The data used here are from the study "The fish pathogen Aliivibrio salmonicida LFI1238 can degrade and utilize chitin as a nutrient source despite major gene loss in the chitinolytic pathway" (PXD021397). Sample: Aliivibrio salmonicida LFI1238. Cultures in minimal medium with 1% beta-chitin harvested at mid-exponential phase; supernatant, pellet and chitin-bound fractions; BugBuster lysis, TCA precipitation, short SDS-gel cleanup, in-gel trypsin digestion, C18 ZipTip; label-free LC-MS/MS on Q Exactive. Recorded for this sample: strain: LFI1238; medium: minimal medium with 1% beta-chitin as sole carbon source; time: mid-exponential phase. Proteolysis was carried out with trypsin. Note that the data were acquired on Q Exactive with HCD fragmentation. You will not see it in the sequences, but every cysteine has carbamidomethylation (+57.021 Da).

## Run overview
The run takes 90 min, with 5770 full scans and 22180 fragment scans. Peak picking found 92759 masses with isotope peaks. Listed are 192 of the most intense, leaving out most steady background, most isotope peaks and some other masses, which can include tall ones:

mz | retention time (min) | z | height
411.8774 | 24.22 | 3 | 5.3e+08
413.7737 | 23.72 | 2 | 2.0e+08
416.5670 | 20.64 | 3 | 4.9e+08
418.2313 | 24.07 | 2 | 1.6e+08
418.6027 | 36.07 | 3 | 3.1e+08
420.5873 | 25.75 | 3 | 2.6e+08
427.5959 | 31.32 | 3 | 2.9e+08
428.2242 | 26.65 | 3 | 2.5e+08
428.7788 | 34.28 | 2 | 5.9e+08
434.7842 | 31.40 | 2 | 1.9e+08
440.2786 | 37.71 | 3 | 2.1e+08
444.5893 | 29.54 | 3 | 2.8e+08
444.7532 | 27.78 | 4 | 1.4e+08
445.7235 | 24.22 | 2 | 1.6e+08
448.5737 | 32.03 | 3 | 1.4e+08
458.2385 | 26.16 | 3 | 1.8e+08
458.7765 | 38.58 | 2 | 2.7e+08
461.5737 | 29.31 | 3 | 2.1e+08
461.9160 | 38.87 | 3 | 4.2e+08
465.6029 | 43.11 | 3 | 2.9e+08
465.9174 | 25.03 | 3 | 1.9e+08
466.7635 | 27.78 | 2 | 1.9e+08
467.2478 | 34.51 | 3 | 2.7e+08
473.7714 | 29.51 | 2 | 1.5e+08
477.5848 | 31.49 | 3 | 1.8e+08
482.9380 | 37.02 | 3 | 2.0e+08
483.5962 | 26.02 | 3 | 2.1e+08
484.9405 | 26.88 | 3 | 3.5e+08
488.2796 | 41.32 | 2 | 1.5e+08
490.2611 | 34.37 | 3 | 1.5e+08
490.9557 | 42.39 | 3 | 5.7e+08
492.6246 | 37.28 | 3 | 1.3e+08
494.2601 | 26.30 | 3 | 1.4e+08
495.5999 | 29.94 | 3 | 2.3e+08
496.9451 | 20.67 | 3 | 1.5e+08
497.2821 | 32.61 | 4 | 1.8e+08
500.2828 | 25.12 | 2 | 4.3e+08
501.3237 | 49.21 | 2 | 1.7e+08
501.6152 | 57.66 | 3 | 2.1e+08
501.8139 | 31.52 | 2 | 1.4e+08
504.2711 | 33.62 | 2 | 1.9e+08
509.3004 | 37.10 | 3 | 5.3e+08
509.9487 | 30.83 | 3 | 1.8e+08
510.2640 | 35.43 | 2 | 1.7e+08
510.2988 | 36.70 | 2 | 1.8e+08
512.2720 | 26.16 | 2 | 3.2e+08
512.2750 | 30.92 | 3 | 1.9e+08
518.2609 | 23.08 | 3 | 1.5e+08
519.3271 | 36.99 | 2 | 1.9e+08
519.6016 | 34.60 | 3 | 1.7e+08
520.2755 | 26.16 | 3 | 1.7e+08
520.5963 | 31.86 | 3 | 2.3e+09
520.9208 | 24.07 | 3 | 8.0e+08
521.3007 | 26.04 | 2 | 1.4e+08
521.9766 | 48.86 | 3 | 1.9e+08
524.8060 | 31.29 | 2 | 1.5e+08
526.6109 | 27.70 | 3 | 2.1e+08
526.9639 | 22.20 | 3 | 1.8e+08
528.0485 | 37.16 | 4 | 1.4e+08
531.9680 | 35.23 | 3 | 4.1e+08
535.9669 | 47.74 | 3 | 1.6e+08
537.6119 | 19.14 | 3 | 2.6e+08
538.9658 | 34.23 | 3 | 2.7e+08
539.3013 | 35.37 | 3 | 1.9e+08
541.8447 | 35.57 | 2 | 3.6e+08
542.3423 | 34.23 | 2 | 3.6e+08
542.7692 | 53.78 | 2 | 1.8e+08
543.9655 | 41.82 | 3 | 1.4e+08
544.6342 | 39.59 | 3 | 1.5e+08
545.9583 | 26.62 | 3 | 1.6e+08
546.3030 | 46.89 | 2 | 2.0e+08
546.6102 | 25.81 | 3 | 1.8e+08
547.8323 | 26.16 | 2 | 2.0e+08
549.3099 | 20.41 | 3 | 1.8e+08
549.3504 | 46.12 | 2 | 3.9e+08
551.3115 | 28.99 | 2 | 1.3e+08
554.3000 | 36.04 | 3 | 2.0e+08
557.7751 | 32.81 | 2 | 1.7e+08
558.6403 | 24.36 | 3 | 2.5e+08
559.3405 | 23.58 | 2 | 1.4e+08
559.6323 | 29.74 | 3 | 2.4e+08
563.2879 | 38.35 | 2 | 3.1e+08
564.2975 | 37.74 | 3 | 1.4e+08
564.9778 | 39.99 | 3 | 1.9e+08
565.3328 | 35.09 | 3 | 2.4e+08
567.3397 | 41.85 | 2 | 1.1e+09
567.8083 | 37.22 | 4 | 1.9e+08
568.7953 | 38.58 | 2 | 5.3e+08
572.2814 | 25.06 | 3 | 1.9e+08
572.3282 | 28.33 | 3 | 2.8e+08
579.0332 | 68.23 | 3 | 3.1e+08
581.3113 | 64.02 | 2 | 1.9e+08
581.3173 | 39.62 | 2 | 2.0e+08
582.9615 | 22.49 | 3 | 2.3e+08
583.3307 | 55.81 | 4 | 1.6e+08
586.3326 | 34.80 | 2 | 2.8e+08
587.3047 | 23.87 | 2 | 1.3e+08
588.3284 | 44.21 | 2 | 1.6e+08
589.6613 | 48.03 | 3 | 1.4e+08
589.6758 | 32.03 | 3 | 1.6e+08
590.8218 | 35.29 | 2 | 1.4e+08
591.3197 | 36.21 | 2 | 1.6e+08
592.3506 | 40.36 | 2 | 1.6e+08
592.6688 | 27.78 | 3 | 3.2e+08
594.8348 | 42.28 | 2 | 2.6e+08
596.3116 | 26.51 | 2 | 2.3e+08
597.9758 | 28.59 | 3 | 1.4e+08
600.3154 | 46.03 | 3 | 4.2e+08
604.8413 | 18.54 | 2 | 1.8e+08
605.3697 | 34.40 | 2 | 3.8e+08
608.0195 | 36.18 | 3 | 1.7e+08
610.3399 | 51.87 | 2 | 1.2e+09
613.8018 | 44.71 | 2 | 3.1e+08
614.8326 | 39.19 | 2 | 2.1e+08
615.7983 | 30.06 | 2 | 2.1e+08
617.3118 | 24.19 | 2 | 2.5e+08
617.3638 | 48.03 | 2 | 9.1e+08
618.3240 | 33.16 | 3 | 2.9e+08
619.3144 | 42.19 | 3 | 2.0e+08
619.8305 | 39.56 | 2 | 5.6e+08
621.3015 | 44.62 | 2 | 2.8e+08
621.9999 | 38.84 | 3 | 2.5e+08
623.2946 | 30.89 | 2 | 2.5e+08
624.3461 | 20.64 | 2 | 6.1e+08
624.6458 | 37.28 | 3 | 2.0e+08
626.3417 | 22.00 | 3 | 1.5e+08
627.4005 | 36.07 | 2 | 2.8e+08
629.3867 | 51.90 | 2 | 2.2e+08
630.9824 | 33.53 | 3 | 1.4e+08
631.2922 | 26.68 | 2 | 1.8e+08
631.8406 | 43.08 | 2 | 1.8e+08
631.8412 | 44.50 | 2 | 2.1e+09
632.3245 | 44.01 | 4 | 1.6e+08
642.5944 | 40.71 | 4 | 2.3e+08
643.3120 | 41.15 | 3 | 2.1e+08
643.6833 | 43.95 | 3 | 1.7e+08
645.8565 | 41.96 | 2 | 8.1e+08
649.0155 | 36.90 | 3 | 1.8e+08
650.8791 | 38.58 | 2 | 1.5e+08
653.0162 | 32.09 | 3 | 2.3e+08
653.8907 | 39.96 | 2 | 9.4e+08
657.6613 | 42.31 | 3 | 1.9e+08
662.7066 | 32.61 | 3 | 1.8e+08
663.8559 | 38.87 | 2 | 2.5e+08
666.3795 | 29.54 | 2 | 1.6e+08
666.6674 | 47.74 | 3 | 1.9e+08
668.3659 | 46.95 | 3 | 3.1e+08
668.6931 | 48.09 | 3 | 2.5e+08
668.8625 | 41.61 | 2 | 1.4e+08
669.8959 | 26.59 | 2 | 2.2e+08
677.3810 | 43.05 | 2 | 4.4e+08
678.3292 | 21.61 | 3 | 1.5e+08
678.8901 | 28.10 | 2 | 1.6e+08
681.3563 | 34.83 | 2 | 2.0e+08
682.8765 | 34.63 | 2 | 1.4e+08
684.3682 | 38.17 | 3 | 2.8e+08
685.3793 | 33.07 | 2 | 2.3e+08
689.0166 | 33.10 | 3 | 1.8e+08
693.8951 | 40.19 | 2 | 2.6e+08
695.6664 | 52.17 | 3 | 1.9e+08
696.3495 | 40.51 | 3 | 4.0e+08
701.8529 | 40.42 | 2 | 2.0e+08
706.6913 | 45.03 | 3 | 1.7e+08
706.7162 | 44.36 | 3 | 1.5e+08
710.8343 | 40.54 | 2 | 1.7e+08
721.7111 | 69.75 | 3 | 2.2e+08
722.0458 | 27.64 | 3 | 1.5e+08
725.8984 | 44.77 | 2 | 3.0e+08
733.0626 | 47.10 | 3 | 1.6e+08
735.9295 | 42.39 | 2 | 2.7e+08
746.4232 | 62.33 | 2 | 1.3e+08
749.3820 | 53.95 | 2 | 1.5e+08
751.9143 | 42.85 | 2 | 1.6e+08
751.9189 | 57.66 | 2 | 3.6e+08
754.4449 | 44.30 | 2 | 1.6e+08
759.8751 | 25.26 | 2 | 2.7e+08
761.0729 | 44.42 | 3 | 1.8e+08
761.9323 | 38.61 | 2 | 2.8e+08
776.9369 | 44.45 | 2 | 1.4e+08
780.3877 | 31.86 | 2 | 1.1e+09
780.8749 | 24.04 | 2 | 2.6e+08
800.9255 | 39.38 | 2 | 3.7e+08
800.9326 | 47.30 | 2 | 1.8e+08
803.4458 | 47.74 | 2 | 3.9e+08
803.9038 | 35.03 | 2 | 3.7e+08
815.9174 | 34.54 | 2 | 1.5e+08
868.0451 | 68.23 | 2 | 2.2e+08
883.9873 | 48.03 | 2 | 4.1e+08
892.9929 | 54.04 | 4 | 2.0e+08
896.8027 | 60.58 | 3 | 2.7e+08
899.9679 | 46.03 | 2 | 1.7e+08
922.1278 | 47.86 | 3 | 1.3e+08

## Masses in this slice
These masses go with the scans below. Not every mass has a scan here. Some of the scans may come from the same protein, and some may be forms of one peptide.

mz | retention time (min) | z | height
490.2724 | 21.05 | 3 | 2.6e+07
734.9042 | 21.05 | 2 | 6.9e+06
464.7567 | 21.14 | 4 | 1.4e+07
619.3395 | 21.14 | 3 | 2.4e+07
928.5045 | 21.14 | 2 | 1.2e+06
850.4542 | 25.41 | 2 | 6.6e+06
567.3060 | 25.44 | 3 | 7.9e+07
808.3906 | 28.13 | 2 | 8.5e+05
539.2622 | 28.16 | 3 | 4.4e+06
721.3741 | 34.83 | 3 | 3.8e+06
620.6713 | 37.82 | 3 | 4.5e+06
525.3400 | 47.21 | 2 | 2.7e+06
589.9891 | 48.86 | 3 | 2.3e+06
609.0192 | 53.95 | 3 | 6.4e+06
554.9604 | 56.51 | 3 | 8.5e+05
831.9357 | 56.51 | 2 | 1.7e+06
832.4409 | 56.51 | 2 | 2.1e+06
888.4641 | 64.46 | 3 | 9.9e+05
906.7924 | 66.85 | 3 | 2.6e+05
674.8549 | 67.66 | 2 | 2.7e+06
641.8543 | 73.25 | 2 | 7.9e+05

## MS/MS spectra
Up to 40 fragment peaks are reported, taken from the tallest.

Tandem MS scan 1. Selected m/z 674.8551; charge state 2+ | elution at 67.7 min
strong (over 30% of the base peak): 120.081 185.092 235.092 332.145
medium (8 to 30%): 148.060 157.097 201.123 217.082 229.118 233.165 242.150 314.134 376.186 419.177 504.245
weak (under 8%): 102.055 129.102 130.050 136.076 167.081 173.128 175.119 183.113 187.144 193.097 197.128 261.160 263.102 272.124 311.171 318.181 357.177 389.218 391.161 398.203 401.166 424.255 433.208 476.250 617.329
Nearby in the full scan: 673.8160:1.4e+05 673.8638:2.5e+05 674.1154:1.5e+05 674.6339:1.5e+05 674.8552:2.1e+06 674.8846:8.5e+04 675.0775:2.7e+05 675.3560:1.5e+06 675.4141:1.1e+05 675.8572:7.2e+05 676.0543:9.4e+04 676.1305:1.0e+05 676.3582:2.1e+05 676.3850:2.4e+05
Suggested sequence: LDFIGALSLSPSE
P(correct): 99%
Other possibilities: none
Peak labels: 102.06 [E immonium]; 120.08 [F immonium]; 130.05 [y1-H2O]; 148.06 [y1]; 157.10 [internal-SP-CO]; 167.08 [internal-SP-H2O]; 185.09 [internal-SP]; 201.12 [a2]; 217.08 [y2-H2O]; 229.12 [b2]; 233.17 [internal-FI-CO]; 235.09 [y2]; 242.15 [internal-IGA]; 261.16 [internal-FI]; 263.10 [internal-DF]; 272.12 [internal-SPS]; 314.13 [y3-H2O]; 318.18 [internal-FIG]; 332.15 [y3]; 376.19 [b3]; 389.22 [internal-FIGA]; 401.17 [y4-H2O]; 419.18 [y4]; 433.21 [internal-DFIG]; 617.33 [b6]

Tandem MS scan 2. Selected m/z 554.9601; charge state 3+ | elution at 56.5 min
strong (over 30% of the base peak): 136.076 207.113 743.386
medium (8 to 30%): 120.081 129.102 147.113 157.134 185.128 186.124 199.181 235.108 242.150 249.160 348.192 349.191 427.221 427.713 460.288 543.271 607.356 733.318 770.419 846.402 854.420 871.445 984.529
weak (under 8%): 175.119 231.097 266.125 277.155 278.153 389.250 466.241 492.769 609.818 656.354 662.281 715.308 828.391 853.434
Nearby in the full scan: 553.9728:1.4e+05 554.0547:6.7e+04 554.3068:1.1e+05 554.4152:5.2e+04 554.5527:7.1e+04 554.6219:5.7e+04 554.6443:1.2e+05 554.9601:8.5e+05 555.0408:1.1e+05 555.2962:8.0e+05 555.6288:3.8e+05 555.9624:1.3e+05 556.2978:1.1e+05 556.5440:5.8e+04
Suggested sequence: FANVLANYYFALTR
P(correct): 90%
Other possibilities: none
Peak labels: 120.08 [F immonium]; 136.08 [Y immonium]; 175.12 [y1]; 186.12 [y3-H2O^2]; 389.25 [y3]; 460.29 [y4]; 607.36 [y5]; 770.42 [y6]

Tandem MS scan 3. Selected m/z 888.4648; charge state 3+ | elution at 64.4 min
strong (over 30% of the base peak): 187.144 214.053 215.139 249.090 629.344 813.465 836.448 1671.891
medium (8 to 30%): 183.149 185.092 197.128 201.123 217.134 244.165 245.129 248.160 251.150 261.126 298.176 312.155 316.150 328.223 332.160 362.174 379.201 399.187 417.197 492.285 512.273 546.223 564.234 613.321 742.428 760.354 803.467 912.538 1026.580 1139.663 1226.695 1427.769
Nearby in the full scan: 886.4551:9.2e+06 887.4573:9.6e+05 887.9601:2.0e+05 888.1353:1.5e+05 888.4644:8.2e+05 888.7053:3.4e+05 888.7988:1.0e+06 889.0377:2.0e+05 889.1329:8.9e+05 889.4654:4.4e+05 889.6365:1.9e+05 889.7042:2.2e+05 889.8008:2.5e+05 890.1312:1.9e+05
Suggested sequence: TM[Oxidation]LSDITLTPFSNSLNVAIHLMTK
P(correct): 99%
Other possibilities: none
Peak labels: 185.09 [b2-CH4SO]; 187.14 [internal-IT-CO]; 197.13 [internal-IT-H2O]; 201.12 [internal-LS]; 215.14 [internal-IT]; 217.13 [internal-PF-CO]; 245.13 [internal-PF]; 248.16 [y2]; 249.09 [b2]; 251.15 [internal-IH]; 261.13 [internal-M[Oxidation]L]; 298.18 [b3-CH4SO]; 316.15 [internal-LSD]; 328.22 [internal-ITL]; 332.16 [internal-PFS]; 362.17 [b3]; 379.20 [y3]; 417.20 [internal-SDIT]; 492.29 [y4]; 546.22 [b5-H2O]; 564.23 [b5]; 613.32 [b6-CH4SO]; 629.34 [y5]; 742.43 [y6]; 760.35 [b7-H2O]; 813.47 [y7]; 836.45 [y15^2]; 912.54 [y8]; 1026.58 [y9]; 1139.66 [y10]; 1226.70 [y11]; 1427.77 [y13]; 1671.89 [y15]

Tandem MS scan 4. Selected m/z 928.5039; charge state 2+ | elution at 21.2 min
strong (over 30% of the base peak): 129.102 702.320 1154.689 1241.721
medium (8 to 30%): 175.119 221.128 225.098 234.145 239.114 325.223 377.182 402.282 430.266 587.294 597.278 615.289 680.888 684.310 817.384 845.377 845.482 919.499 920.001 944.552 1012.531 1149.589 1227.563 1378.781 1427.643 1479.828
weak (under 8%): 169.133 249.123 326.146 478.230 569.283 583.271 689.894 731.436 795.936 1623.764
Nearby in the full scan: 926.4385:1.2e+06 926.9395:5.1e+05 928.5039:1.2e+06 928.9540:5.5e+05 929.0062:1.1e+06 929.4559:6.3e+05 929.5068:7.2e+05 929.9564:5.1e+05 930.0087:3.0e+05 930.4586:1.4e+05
Suggested sequence: TFQTHSPIVNSIEVKR
P(correct): 99%
Other possibilities: none
Peak labels: 175.12 [y1]; 221.13 [a2]; 225.10 [internal-HS]; 239.11 [internal-TH]; 249.12 [b2]; 326.15 [internal-THS]; 377.18 [b3]; 402.28 [y3]; 478.23 [b4]; 587.29 [a5]; 597.28 [b5-H2O]; 615.29 [b5]; 680.89 [y12-H2O^2]; 684.31 [b6-H2O]; 689.89 [y12^2]; 702.32 [b6]; 731.44 [y6]; 795.94 [y14-NH3^2]; 845.48 [y7]; 919.50 [p-H2O^2]; 920.00 [p-H2O^2+i]; 944.55 [y8]; 1154.69 [y10]; 1241.72 [y11]; 1378.78 [y12]; 1479.83 [y13]

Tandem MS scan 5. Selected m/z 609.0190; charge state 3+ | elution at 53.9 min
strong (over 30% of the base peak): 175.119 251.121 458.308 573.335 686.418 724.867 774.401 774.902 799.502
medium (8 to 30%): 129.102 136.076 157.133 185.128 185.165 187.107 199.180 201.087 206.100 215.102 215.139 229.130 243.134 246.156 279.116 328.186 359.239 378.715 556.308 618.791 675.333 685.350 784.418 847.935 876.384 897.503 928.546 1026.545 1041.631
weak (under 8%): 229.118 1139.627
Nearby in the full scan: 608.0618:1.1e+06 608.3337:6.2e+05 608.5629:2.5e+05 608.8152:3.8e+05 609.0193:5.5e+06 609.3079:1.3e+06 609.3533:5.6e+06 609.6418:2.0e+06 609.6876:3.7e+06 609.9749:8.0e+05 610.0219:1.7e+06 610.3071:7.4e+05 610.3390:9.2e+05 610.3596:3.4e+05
Suggested sequence: LADKQEVLELIDVIAR
P(correct): 99%
Other possibilities: none
Peak labels: 157.13 [a2]; 175.12 [y1]; 185.13 [b2]; 187.11 [internal-DV-CO]; 215.10 [internal-DV]; 215.14 [internal-LE-CO]; 229.12 [internal-EV]; 229.13 [y2-NH3]; 243.13 [internal-LE]; 246.16 [y2]; 328.19 [internal-IDV]; 359.24 [y3]; 458.31 [y4]; 556.31 [b5]; 573.34 [y5]; 685.35 [b6]; 686.42 [y6]; 784.42 [b7]; 799.50 [y7]; 897.50 [b8]; 928.55 [y8]; 1026.55 [b9]; 1041.63 [y9]; 1139.63 [b10]

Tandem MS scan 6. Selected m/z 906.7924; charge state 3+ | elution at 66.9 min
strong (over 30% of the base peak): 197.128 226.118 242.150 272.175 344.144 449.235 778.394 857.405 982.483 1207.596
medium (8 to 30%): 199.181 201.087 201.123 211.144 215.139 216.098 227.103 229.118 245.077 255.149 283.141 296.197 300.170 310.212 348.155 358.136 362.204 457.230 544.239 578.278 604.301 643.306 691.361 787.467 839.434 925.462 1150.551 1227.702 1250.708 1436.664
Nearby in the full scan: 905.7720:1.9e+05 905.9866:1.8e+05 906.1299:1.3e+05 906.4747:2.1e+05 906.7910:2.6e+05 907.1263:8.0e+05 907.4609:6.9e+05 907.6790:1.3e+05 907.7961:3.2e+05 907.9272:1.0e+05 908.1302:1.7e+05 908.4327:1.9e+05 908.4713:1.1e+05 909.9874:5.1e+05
Suggested sequence: WIDEVLTLALQNDPQGFSLESSQK
P(correct): 99%
Other possibilities: none
Peak labels: 197.13 [internal-LT-H2O]; 201.12 [internal-SL]; 215.14 [internal-LT]; 216.10 [internal-SQ]; 226.12 [internal-PQ]; 229.12 [internal-ID]; 242.15 [internal-LQ]; 245.08 [internal-DE]; 272.18 [a2]; 283.14 [internal-PQG]; 300.17 [b2]; 344.14 [internal-DEV]; 358.14 [internal-QND]; 362.20 [y3]; 449.24 [y4]; 457.23 [internal-IDEV]; 544.24 [b4]; 578.28 [y5]; 604.30 [y11^2]; 643.31 [b5]; 691.36 [y6]; 778.39 [y7]; 839.43 [b7-H2O]; 925.46 [y8]; 982.48 [y9]; 1207.60 [y11]; 1436.66 [y13]

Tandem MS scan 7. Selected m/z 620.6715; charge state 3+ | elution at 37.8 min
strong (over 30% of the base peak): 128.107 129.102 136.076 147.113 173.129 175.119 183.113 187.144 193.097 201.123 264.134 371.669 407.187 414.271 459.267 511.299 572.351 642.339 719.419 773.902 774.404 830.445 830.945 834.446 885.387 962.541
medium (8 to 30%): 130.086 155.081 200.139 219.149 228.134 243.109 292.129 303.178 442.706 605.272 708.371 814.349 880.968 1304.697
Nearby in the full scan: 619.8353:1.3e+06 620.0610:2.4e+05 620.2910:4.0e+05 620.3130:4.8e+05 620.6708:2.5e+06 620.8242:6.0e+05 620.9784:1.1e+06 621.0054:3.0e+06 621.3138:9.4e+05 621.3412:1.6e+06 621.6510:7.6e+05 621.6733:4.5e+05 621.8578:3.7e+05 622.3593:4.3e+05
Suggested sequence: VTINQDNLKDFLGVQR
P(correct): 99%
Other possibilities: none
Peak labels: 173.13 [a2]; 175.12 [y1]; 183.11 [b2-H2O]; 200.14 [internal-IN-CO]; 201.12 [b2]; 228.13 [internal-IN]; 243.11 [internal-NQ]; 303.18 [y2]; 459.27 [y4]; 572.35 [y5]; 708.37 [y12-NH3^2]; 719.42 [y6]; 773.90 [y13^2]; 774.40 [y13^2+i]; 830.45 [y14^2]; 830.95 [y14^2+i]; 834.45 [y7]; 880.97 [y15^2]; 962.54 [y8]; 1304.70 [y11]

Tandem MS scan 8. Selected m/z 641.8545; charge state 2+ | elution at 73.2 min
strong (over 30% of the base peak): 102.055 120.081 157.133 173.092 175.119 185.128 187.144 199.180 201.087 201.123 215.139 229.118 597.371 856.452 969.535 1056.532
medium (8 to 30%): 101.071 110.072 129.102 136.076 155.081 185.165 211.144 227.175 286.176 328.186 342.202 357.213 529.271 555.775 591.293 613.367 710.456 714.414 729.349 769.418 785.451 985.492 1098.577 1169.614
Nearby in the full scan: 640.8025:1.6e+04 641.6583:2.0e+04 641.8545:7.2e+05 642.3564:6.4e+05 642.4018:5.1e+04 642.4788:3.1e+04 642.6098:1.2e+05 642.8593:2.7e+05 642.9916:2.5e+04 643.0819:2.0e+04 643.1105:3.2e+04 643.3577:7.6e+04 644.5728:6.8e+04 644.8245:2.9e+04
Suggested sequence: unidentified
Seems to contain ions of: TIAAIEAGDKEAATAALAIATPLLDR (4+, m/z 642.36): 175.12 [y1]; 215.14 [b2]; 286.18 [b3]; 357.21 [b4]; 613.37 [y5]; 714.41 [y6]; 785.45 [y7]

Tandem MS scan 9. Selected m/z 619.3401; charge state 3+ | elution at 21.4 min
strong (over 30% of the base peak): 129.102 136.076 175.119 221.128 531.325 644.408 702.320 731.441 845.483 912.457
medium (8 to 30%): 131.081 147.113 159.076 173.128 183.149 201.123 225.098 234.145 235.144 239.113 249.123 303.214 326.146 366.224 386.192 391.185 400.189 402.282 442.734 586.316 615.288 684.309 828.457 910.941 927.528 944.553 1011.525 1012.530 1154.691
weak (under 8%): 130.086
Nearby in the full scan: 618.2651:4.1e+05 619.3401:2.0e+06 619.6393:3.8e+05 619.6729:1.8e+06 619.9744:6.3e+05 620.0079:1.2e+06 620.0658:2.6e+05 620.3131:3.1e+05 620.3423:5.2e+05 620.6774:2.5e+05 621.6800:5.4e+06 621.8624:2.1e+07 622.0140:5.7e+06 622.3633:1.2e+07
Same neutral mass as scan 4, at another charge and at about the same time. The peaks in common include that scan's b5, b6, y1, y3, y6, y7, y8 and y10.
Suggested sequence: TFQTHSPIVNSIEVKR
P(correct): 99%
Other possibilities: none
Peak labels: 173.13 [internal-SI-CO]; 175.12 [y1]; 201.12 [internal-SI]; 221.13 [a2]; 225.10 [internal-HS]; 239.11 [internal-TH]; 249.12 [b2]; 303.21 [y2]; 326.15 [internal-THS]; 366.22 [y6^2]; 391.19 [b7-H2O^2]; 400.19 [b7^2]; 402.28 [y3]; 531.33 [y4]; 615.29 [b5]; 644.41 [y5]; 684.31 [b6-H2O]; 702.32 [b6]; 731.44 [y6]; 828.46 [y7-NH3]; 845.48 [y7]; 912.46 [b8]; 927.53 [y8-NH3]; 944.55 [y8]; 1011.53 [b9]; 1154.69 [y10]

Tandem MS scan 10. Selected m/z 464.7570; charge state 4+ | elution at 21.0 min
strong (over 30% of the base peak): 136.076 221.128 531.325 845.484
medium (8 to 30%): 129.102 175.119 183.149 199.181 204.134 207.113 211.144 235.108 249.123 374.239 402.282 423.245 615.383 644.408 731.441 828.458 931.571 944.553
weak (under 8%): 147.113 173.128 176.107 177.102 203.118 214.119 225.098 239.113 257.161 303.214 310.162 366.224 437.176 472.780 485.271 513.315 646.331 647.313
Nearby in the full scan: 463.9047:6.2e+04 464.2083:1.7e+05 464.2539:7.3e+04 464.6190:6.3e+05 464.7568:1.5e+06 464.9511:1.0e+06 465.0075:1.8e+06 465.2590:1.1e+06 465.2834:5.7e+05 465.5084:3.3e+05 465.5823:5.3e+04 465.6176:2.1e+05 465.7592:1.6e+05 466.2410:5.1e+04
Same neutral mass as scan 9, at another charge and at about the same time. Recurring here: that scan's y2, y3, y4, y5, y6, y6^2, y7 and y8.
Suggested sequence: TFQTHSPIVNSIEVKR
P(correct): 99%
Other possibilities: none
Peak labels: 175.12 [y1]; 183.15 [internal-PI-CO]; 211.14 [internal-PI]; 214.12 [internal-VN]; 221.13 [a2]; 225.10 [internal-HS]; 239.11 [internal-TH]; 249.12 [b2]; 257.16 [y4-H2O^2]; 303.21 [y2]; 366.22 [y6^2]; 402.28 [y3]; 423.25 [y7^2]; 472.78 [y8^2]; 513.32 [y4-H2O]; 531.33 [y4]; 644.41 [y5]; 731.44 [y6]; 828.46 [y7-NH3]; 845.48 [y7]; 944.55 [y8]

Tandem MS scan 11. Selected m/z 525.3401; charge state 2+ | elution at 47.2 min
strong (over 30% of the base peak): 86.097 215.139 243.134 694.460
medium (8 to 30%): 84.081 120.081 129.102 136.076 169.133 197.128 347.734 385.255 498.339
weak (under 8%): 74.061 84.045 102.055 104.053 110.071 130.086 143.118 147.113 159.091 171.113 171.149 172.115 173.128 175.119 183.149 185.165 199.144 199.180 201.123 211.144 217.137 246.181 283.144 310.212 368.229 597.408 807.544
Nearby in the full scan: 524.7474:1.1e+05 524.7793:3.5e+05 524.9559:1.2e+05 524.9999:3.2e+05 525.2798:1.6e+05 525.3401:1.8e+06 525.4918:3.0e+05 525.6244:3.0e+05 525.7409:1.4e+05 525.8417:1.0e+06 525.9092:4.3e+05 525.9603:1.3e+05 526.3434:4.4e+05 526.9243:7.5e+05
Suggested sequence: IEIPVLPLR
P(correct): 99%
Other possibilities: none
Peak labels: 84.05 [E-H2O immonium]; 86.10 [L/I immonium]; 102.06 [E immonium]; 169.13 [internal-PV-CO]; 175.12 [y1]; 183.15 [internal-IP-CO]; 197.13 [internal-PV]; 211.14 [internal-IP]; 215.14 [a2]; 243.13 [b2]; 310.21 [internal-IPV]; 347.73 [y6^2]; 368.23 [y3-NH3]; 385.26 [y3]; 498.34 [y4]; 597.41 [y5]; 694.46 [y6]; 807.54 [y7]

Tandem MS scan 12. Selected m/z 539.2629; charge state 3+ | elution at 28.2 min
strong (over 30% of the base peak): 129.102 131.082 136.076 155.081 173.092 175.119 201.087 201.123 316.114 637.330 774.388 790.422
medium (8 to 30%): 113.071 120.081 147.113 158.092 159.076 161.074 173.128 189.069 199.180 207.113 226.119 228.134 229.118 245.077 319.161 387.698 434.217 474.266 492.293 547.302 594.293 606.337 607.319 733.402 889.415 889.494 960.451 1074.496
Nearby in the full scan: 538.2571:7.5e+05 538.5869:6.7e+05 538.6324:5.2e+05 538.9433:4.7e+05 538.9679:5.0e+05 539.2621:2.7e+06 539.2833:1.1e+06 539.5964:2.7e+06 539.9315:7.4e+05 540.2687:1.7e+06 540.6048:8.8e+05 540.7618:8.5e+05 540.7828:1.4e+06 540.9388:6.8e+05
Suggested sequence: AEDILNADHYGLER
P(correct): 99%
Other possibilities: none
Peak labels: 136.08 [Y immonium]; 158.09 [y1-NH3]; 173.09 [a2]; 175.12 [y1]; 201.09 [b2]; 201.12 [internal-DI-CO]; 228.13 [internal-LN]; 229.12 [internal-DI]; 245.08 [internal-ED]; 316.11 [b3]; 387.70 [y6^2]; 474.27 [y4]; 594.29 [y10^2]; 637.33 [y5]; 774.39 [y6]; 889.42 [y7]; 960.45 [y8]; 1074.50 [y9]
Likely interfering peptide: GMVGSVLMQR (2+, m/z 539.28): 189.07 [b2]; 434.22 [y3]; 547.30 [y4]; 733.40 [y6]; 790.42 [y7]; 889.49 [y8]

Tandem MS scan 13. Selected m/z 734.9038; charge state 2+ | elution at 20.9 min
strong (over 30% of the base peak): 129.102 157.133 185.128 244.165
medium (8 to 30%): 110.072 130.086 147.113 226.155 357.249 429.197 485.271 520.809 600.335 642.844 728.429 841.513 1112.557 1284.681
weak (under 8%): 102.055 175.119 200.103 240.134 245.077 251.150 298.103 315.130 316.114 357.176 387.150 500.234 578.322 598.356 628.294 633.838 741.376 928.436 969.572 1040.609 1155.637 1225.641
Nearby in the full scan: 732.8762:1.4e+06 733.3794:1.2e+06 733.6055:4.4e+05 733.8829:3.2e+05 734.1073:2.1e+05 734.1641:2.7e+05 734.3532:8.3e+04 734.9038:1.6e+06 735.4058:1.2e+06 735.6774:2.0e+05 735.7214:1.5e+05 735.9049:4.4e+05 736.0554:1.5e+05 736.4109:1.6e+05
Suggested sequence: AIEDAQLKQDLPK
P(correct): 99%
Other possibilities: none
Peak labels: 102.06 [E immonium]; 129.10 [y1-H2O]; 130.09 [y1-NH3]; 147.11 [y1]; 157.13 [a2]; 185.13 [b2]; 200.10 [internal-AQ]; 226.16 [y2-H2O]; 244.17 [y2]; 245.08 [internal-ED]; 298.10 [internal-EDA-H2O]; 315.13 [internal-DAQ]; 316.11 [internal-EDA]; 357.18 [internal-QDL]; 357.25 [y3]; 429.20 [b4]; 485.27 [internal-LKQD]; 500.23 [b5]; 520.81 [y9^2]; 578.32 [y10^2]; 600.34 [y5]; 628.29 [b6]; 633.84 [y11-H2O^2]; 642.84 [y11^2]; 728.43 [y6]; 741.38 [b7]; 841.51 [y7]; 969.57 [y8]; 1040.61 [y9]; 1112.56 [b10]; 1155.64 [y10]; 1225.64 [b11]; 1284.68 [y11]

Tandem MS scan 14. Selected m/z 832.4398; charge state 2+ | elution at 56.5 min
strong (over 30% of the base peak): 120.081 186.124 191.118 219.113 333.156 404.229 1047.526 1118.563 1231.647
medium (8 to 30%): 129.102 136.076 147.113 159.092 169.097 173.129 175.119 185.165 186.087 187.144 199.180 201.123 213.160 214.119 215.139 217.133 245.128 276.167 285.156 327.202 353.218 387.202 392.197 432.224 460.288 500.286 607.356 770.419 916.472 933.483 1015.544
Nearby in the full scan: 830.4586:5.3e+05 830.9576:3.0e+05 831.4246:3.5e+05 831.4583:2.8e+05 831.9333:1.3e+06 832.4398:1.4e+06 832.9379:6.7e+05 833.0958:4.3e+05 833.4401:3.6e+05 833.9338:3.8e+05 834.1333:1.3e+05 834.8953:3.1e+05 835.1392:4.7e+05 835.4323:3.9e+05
Suggested sequence: FANVLANYYFALTR at M+1
P(correct): 99%
Other possibilities: none
Peak labels: 120.08 [F immonium]; 136.08 [Y immonium]; 175.12 [y1]; 185.17 [internal-VL-CO]; 186.09 [internal-AN]; 186.12 [internal-NV-CO]; 187.14 [internal-LT-CO]; 191.12 [a2]; 213.16 [internal-VL]; 214.12 [internal-NV]; 215.14 [internal-LT]; 219.11 [b2]; 276.17 [y2]; 285.16 [internal-ANV]; 327.20 [internal-NVL]; 333.16 [b3]; 404.23 [a4]; 432.22 [b4]; 460.29 [y4]; 607.36 [y5]; 770.42 [y6]; 933.48 [y7]; 1047.53 [y8]; 1118.56 [y9]; 1231.65 [y10]

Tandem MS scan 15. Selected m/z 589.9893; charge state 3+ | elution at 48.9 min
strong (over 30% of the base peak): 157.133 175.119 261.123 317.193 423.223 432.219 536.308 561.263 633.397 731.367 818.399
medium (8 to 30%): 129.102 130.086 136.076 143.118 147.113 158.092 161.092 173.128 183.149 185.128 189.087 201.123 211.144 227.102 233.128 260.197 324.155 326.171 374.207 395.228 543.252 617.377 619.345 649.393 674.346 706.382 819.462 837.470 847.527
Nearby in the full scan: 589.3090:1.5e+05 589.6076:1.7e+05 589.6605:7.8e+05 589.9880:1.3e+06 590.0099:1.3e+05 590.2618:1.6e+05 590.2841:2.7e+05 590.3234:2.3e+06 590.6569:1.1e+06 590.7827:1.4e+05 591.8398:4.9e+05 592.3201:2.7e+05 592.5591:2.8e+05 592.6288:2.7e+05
Suggested sequence: IPPEVLTSLSGIEDAAR
P(correct): 99%
Other possibilities: none
Peak labels: 158.09 [y1-NH3]; 161.09 [internal-TS-CO]; 173.13 [internal-SL-CO]; 175.12 [y1]; 183.15 [a2]; 189.09 [internal-TS]; 201.12 [internal-SL]; 211.14 [b2]; 227.10 [internal-PE]; 317.19 [y3]; 324.16 [internal-PPE]; 326.17 [internal-PEV]; 423.22 [internal-PPEV]; 432.22 [y4]; 536.31 [b5]; 543.25 [y5-H2O]; 561.26 [y5]; 649.39 [b6]; 674.35 [y6]; 731.37 [y7]; 818.40 [y8]; 819.46 [b8-H2O]; 837.47 [b8]

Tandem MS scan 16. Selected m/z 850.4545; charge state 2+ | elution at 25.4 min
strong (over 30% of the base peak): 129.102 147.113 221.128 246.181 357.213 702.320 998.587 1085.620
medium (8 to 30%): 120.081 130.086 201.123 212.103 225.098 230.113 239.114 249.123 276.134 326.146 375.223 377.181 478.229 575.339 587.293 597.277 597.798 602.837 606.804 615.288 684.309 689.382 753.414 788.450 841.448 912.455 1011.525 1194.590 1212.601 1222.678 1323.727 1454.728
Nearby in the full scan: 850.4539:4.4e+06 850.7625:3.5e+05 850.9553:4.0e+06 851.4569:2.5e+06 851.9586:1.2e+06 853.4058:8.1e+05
Compared with scan 4, the neutral mass is about 156.10 Da lighter. The peaks in common include scan 4's b2, b3, b4, b5 and b6. Moved by the same mass: that scan's y3 to 246.18 (y2 here), y6 to 575.34 (y5 here), y7 to 689.38 (y6 here), y8 to 788.45 (y7 here), y10 to 998.59 (y9 here).
Suggested sequence: TFQTHSPIVNSIEVK
P(correct): 99%
Other possibilities: none
Peak labels: 120.08 [F immonium]; 129.10 [y1-H2O]; 130.09 [y1-NH3]; 147.11 [y1]; 201.12 [internal-SI]; 212.10 [internal-QT-H2O]; 221.13 [a2]; 225.10 [internal-HS]; 230.11 [internal-QT]; 239.11 [internal-TH]; 246.18 [y2]; 249.12 [b2]; 276.13 [internal-FQ]; 326.15 [internal-THS]; 357.21 [y3-H2O]; 375.22 [y3]; 377.18 [b3]; 478.23 [b4]; 575.34 [y5]; 587.29 [a5]; 597.28 [b5-H2O]; 597.80 [b11-H2O^2]; 602.84 [y11-H2O^2]; 606.80 [b11^2]; 615.29 [b5]; 684.31 [b6-H2O]; 689.38 [y6]; 702.32 [b6]; 788.45 [y7]; 841.45 [p-H2O^2]; 912.46 [b8]; 998.59 [y9]; 1011.53 [b9]; 1085.62 [y10]; 1194.59 [b11-H2O]; 1212.60 [b11]; 1222.68 [y11]; 1323.73 [y12]; 1454.73 [b13]

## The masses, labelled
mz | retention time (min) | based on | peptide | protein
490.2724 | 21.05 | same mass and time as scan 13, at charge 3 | AIEDAQLKQDLPK | rplS
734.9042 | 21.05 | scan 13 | AIEDAQLKQDLPK | rplS
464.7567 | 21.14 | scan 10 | TFQTHSPIVNSIEVKR | rplS
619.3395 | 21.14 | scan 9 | TFQTHSPIVNSIEVKR | rplS
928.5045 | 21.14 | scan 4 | TFQTHSPIVNSIEVKR | rplS
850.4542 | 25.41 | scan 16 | TFQTHSPIVNSIEVK | rplS
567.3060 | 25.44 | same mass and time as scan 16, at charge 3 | TFQTHSPIVNSIEVK | rplS
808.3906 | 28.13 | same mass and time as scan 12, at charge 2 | AEDILNADHYGLER | lon
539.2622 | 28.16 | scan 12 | AEDILNADHYGLER | lon
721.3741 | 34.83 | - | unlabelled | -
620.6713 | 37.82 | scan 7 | VTINQDNLKDFLGVQR | lon
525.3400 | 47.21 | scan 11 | IEIPVLPLR | lon
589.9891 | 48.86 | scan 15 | IPPEVLTSLSGIEDAAR | lon
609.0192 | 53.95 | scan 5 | LADKQEVLELIDVIAR | lon
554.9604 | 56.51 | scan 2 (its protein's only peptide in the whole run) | FANVLANYYFALTR | Corrinoid adenosyltransferase (B6EPW3) (rests on one peptide)
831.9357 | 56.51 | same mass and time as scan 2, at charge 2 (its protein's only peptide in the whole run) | FANVLANYYFALTR | Corrinoid adenosyltransferase (B6EPW3) (rests on one peptide)
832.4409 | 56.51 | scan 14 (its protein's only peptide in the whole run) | FANVLANYYFALTR at M+1 | Corrinoid adenosyltransferase (B6EPW3) (rests on one peptide)
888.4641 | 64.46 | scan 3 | TM[Oxidation]LSDITLTPFSNSLNVAIHLMTK | DUF1993 domain-containing protein (B6EJN7)
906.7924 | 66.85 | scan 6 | WIDEVLTLALQNDPQGFSLESSQK | lon
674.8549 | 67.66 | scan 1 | LDFIGALSLSPSE | DUF1993 domain-containing protein (B6EJN7)
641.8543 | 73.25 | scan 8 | unlabelled | -

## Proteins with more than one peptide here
- Scans 1 and 3: 2 peptides of DUF1993 domain-containing protein (VSAL_I1217, B6EJN7). These scans cover residues 2-25 and 162-174 of its 174 residues.
- Scans 4, 9, 10, 13 and 16: 3 peptides of Large ribosomal subunit protein bL19 (rplS, B6EGC2). These scans cover residues 7-19 and 73-88 of its 117 residues.
- Scans 5, 6, 7, 11, 12 and 15: 6 peptides of Lon protease (lon, B6EHK6). These scans cover residues 9-17, 147-163, 176-191, 315-328, 567-582 and 761-784 of its 787 residues.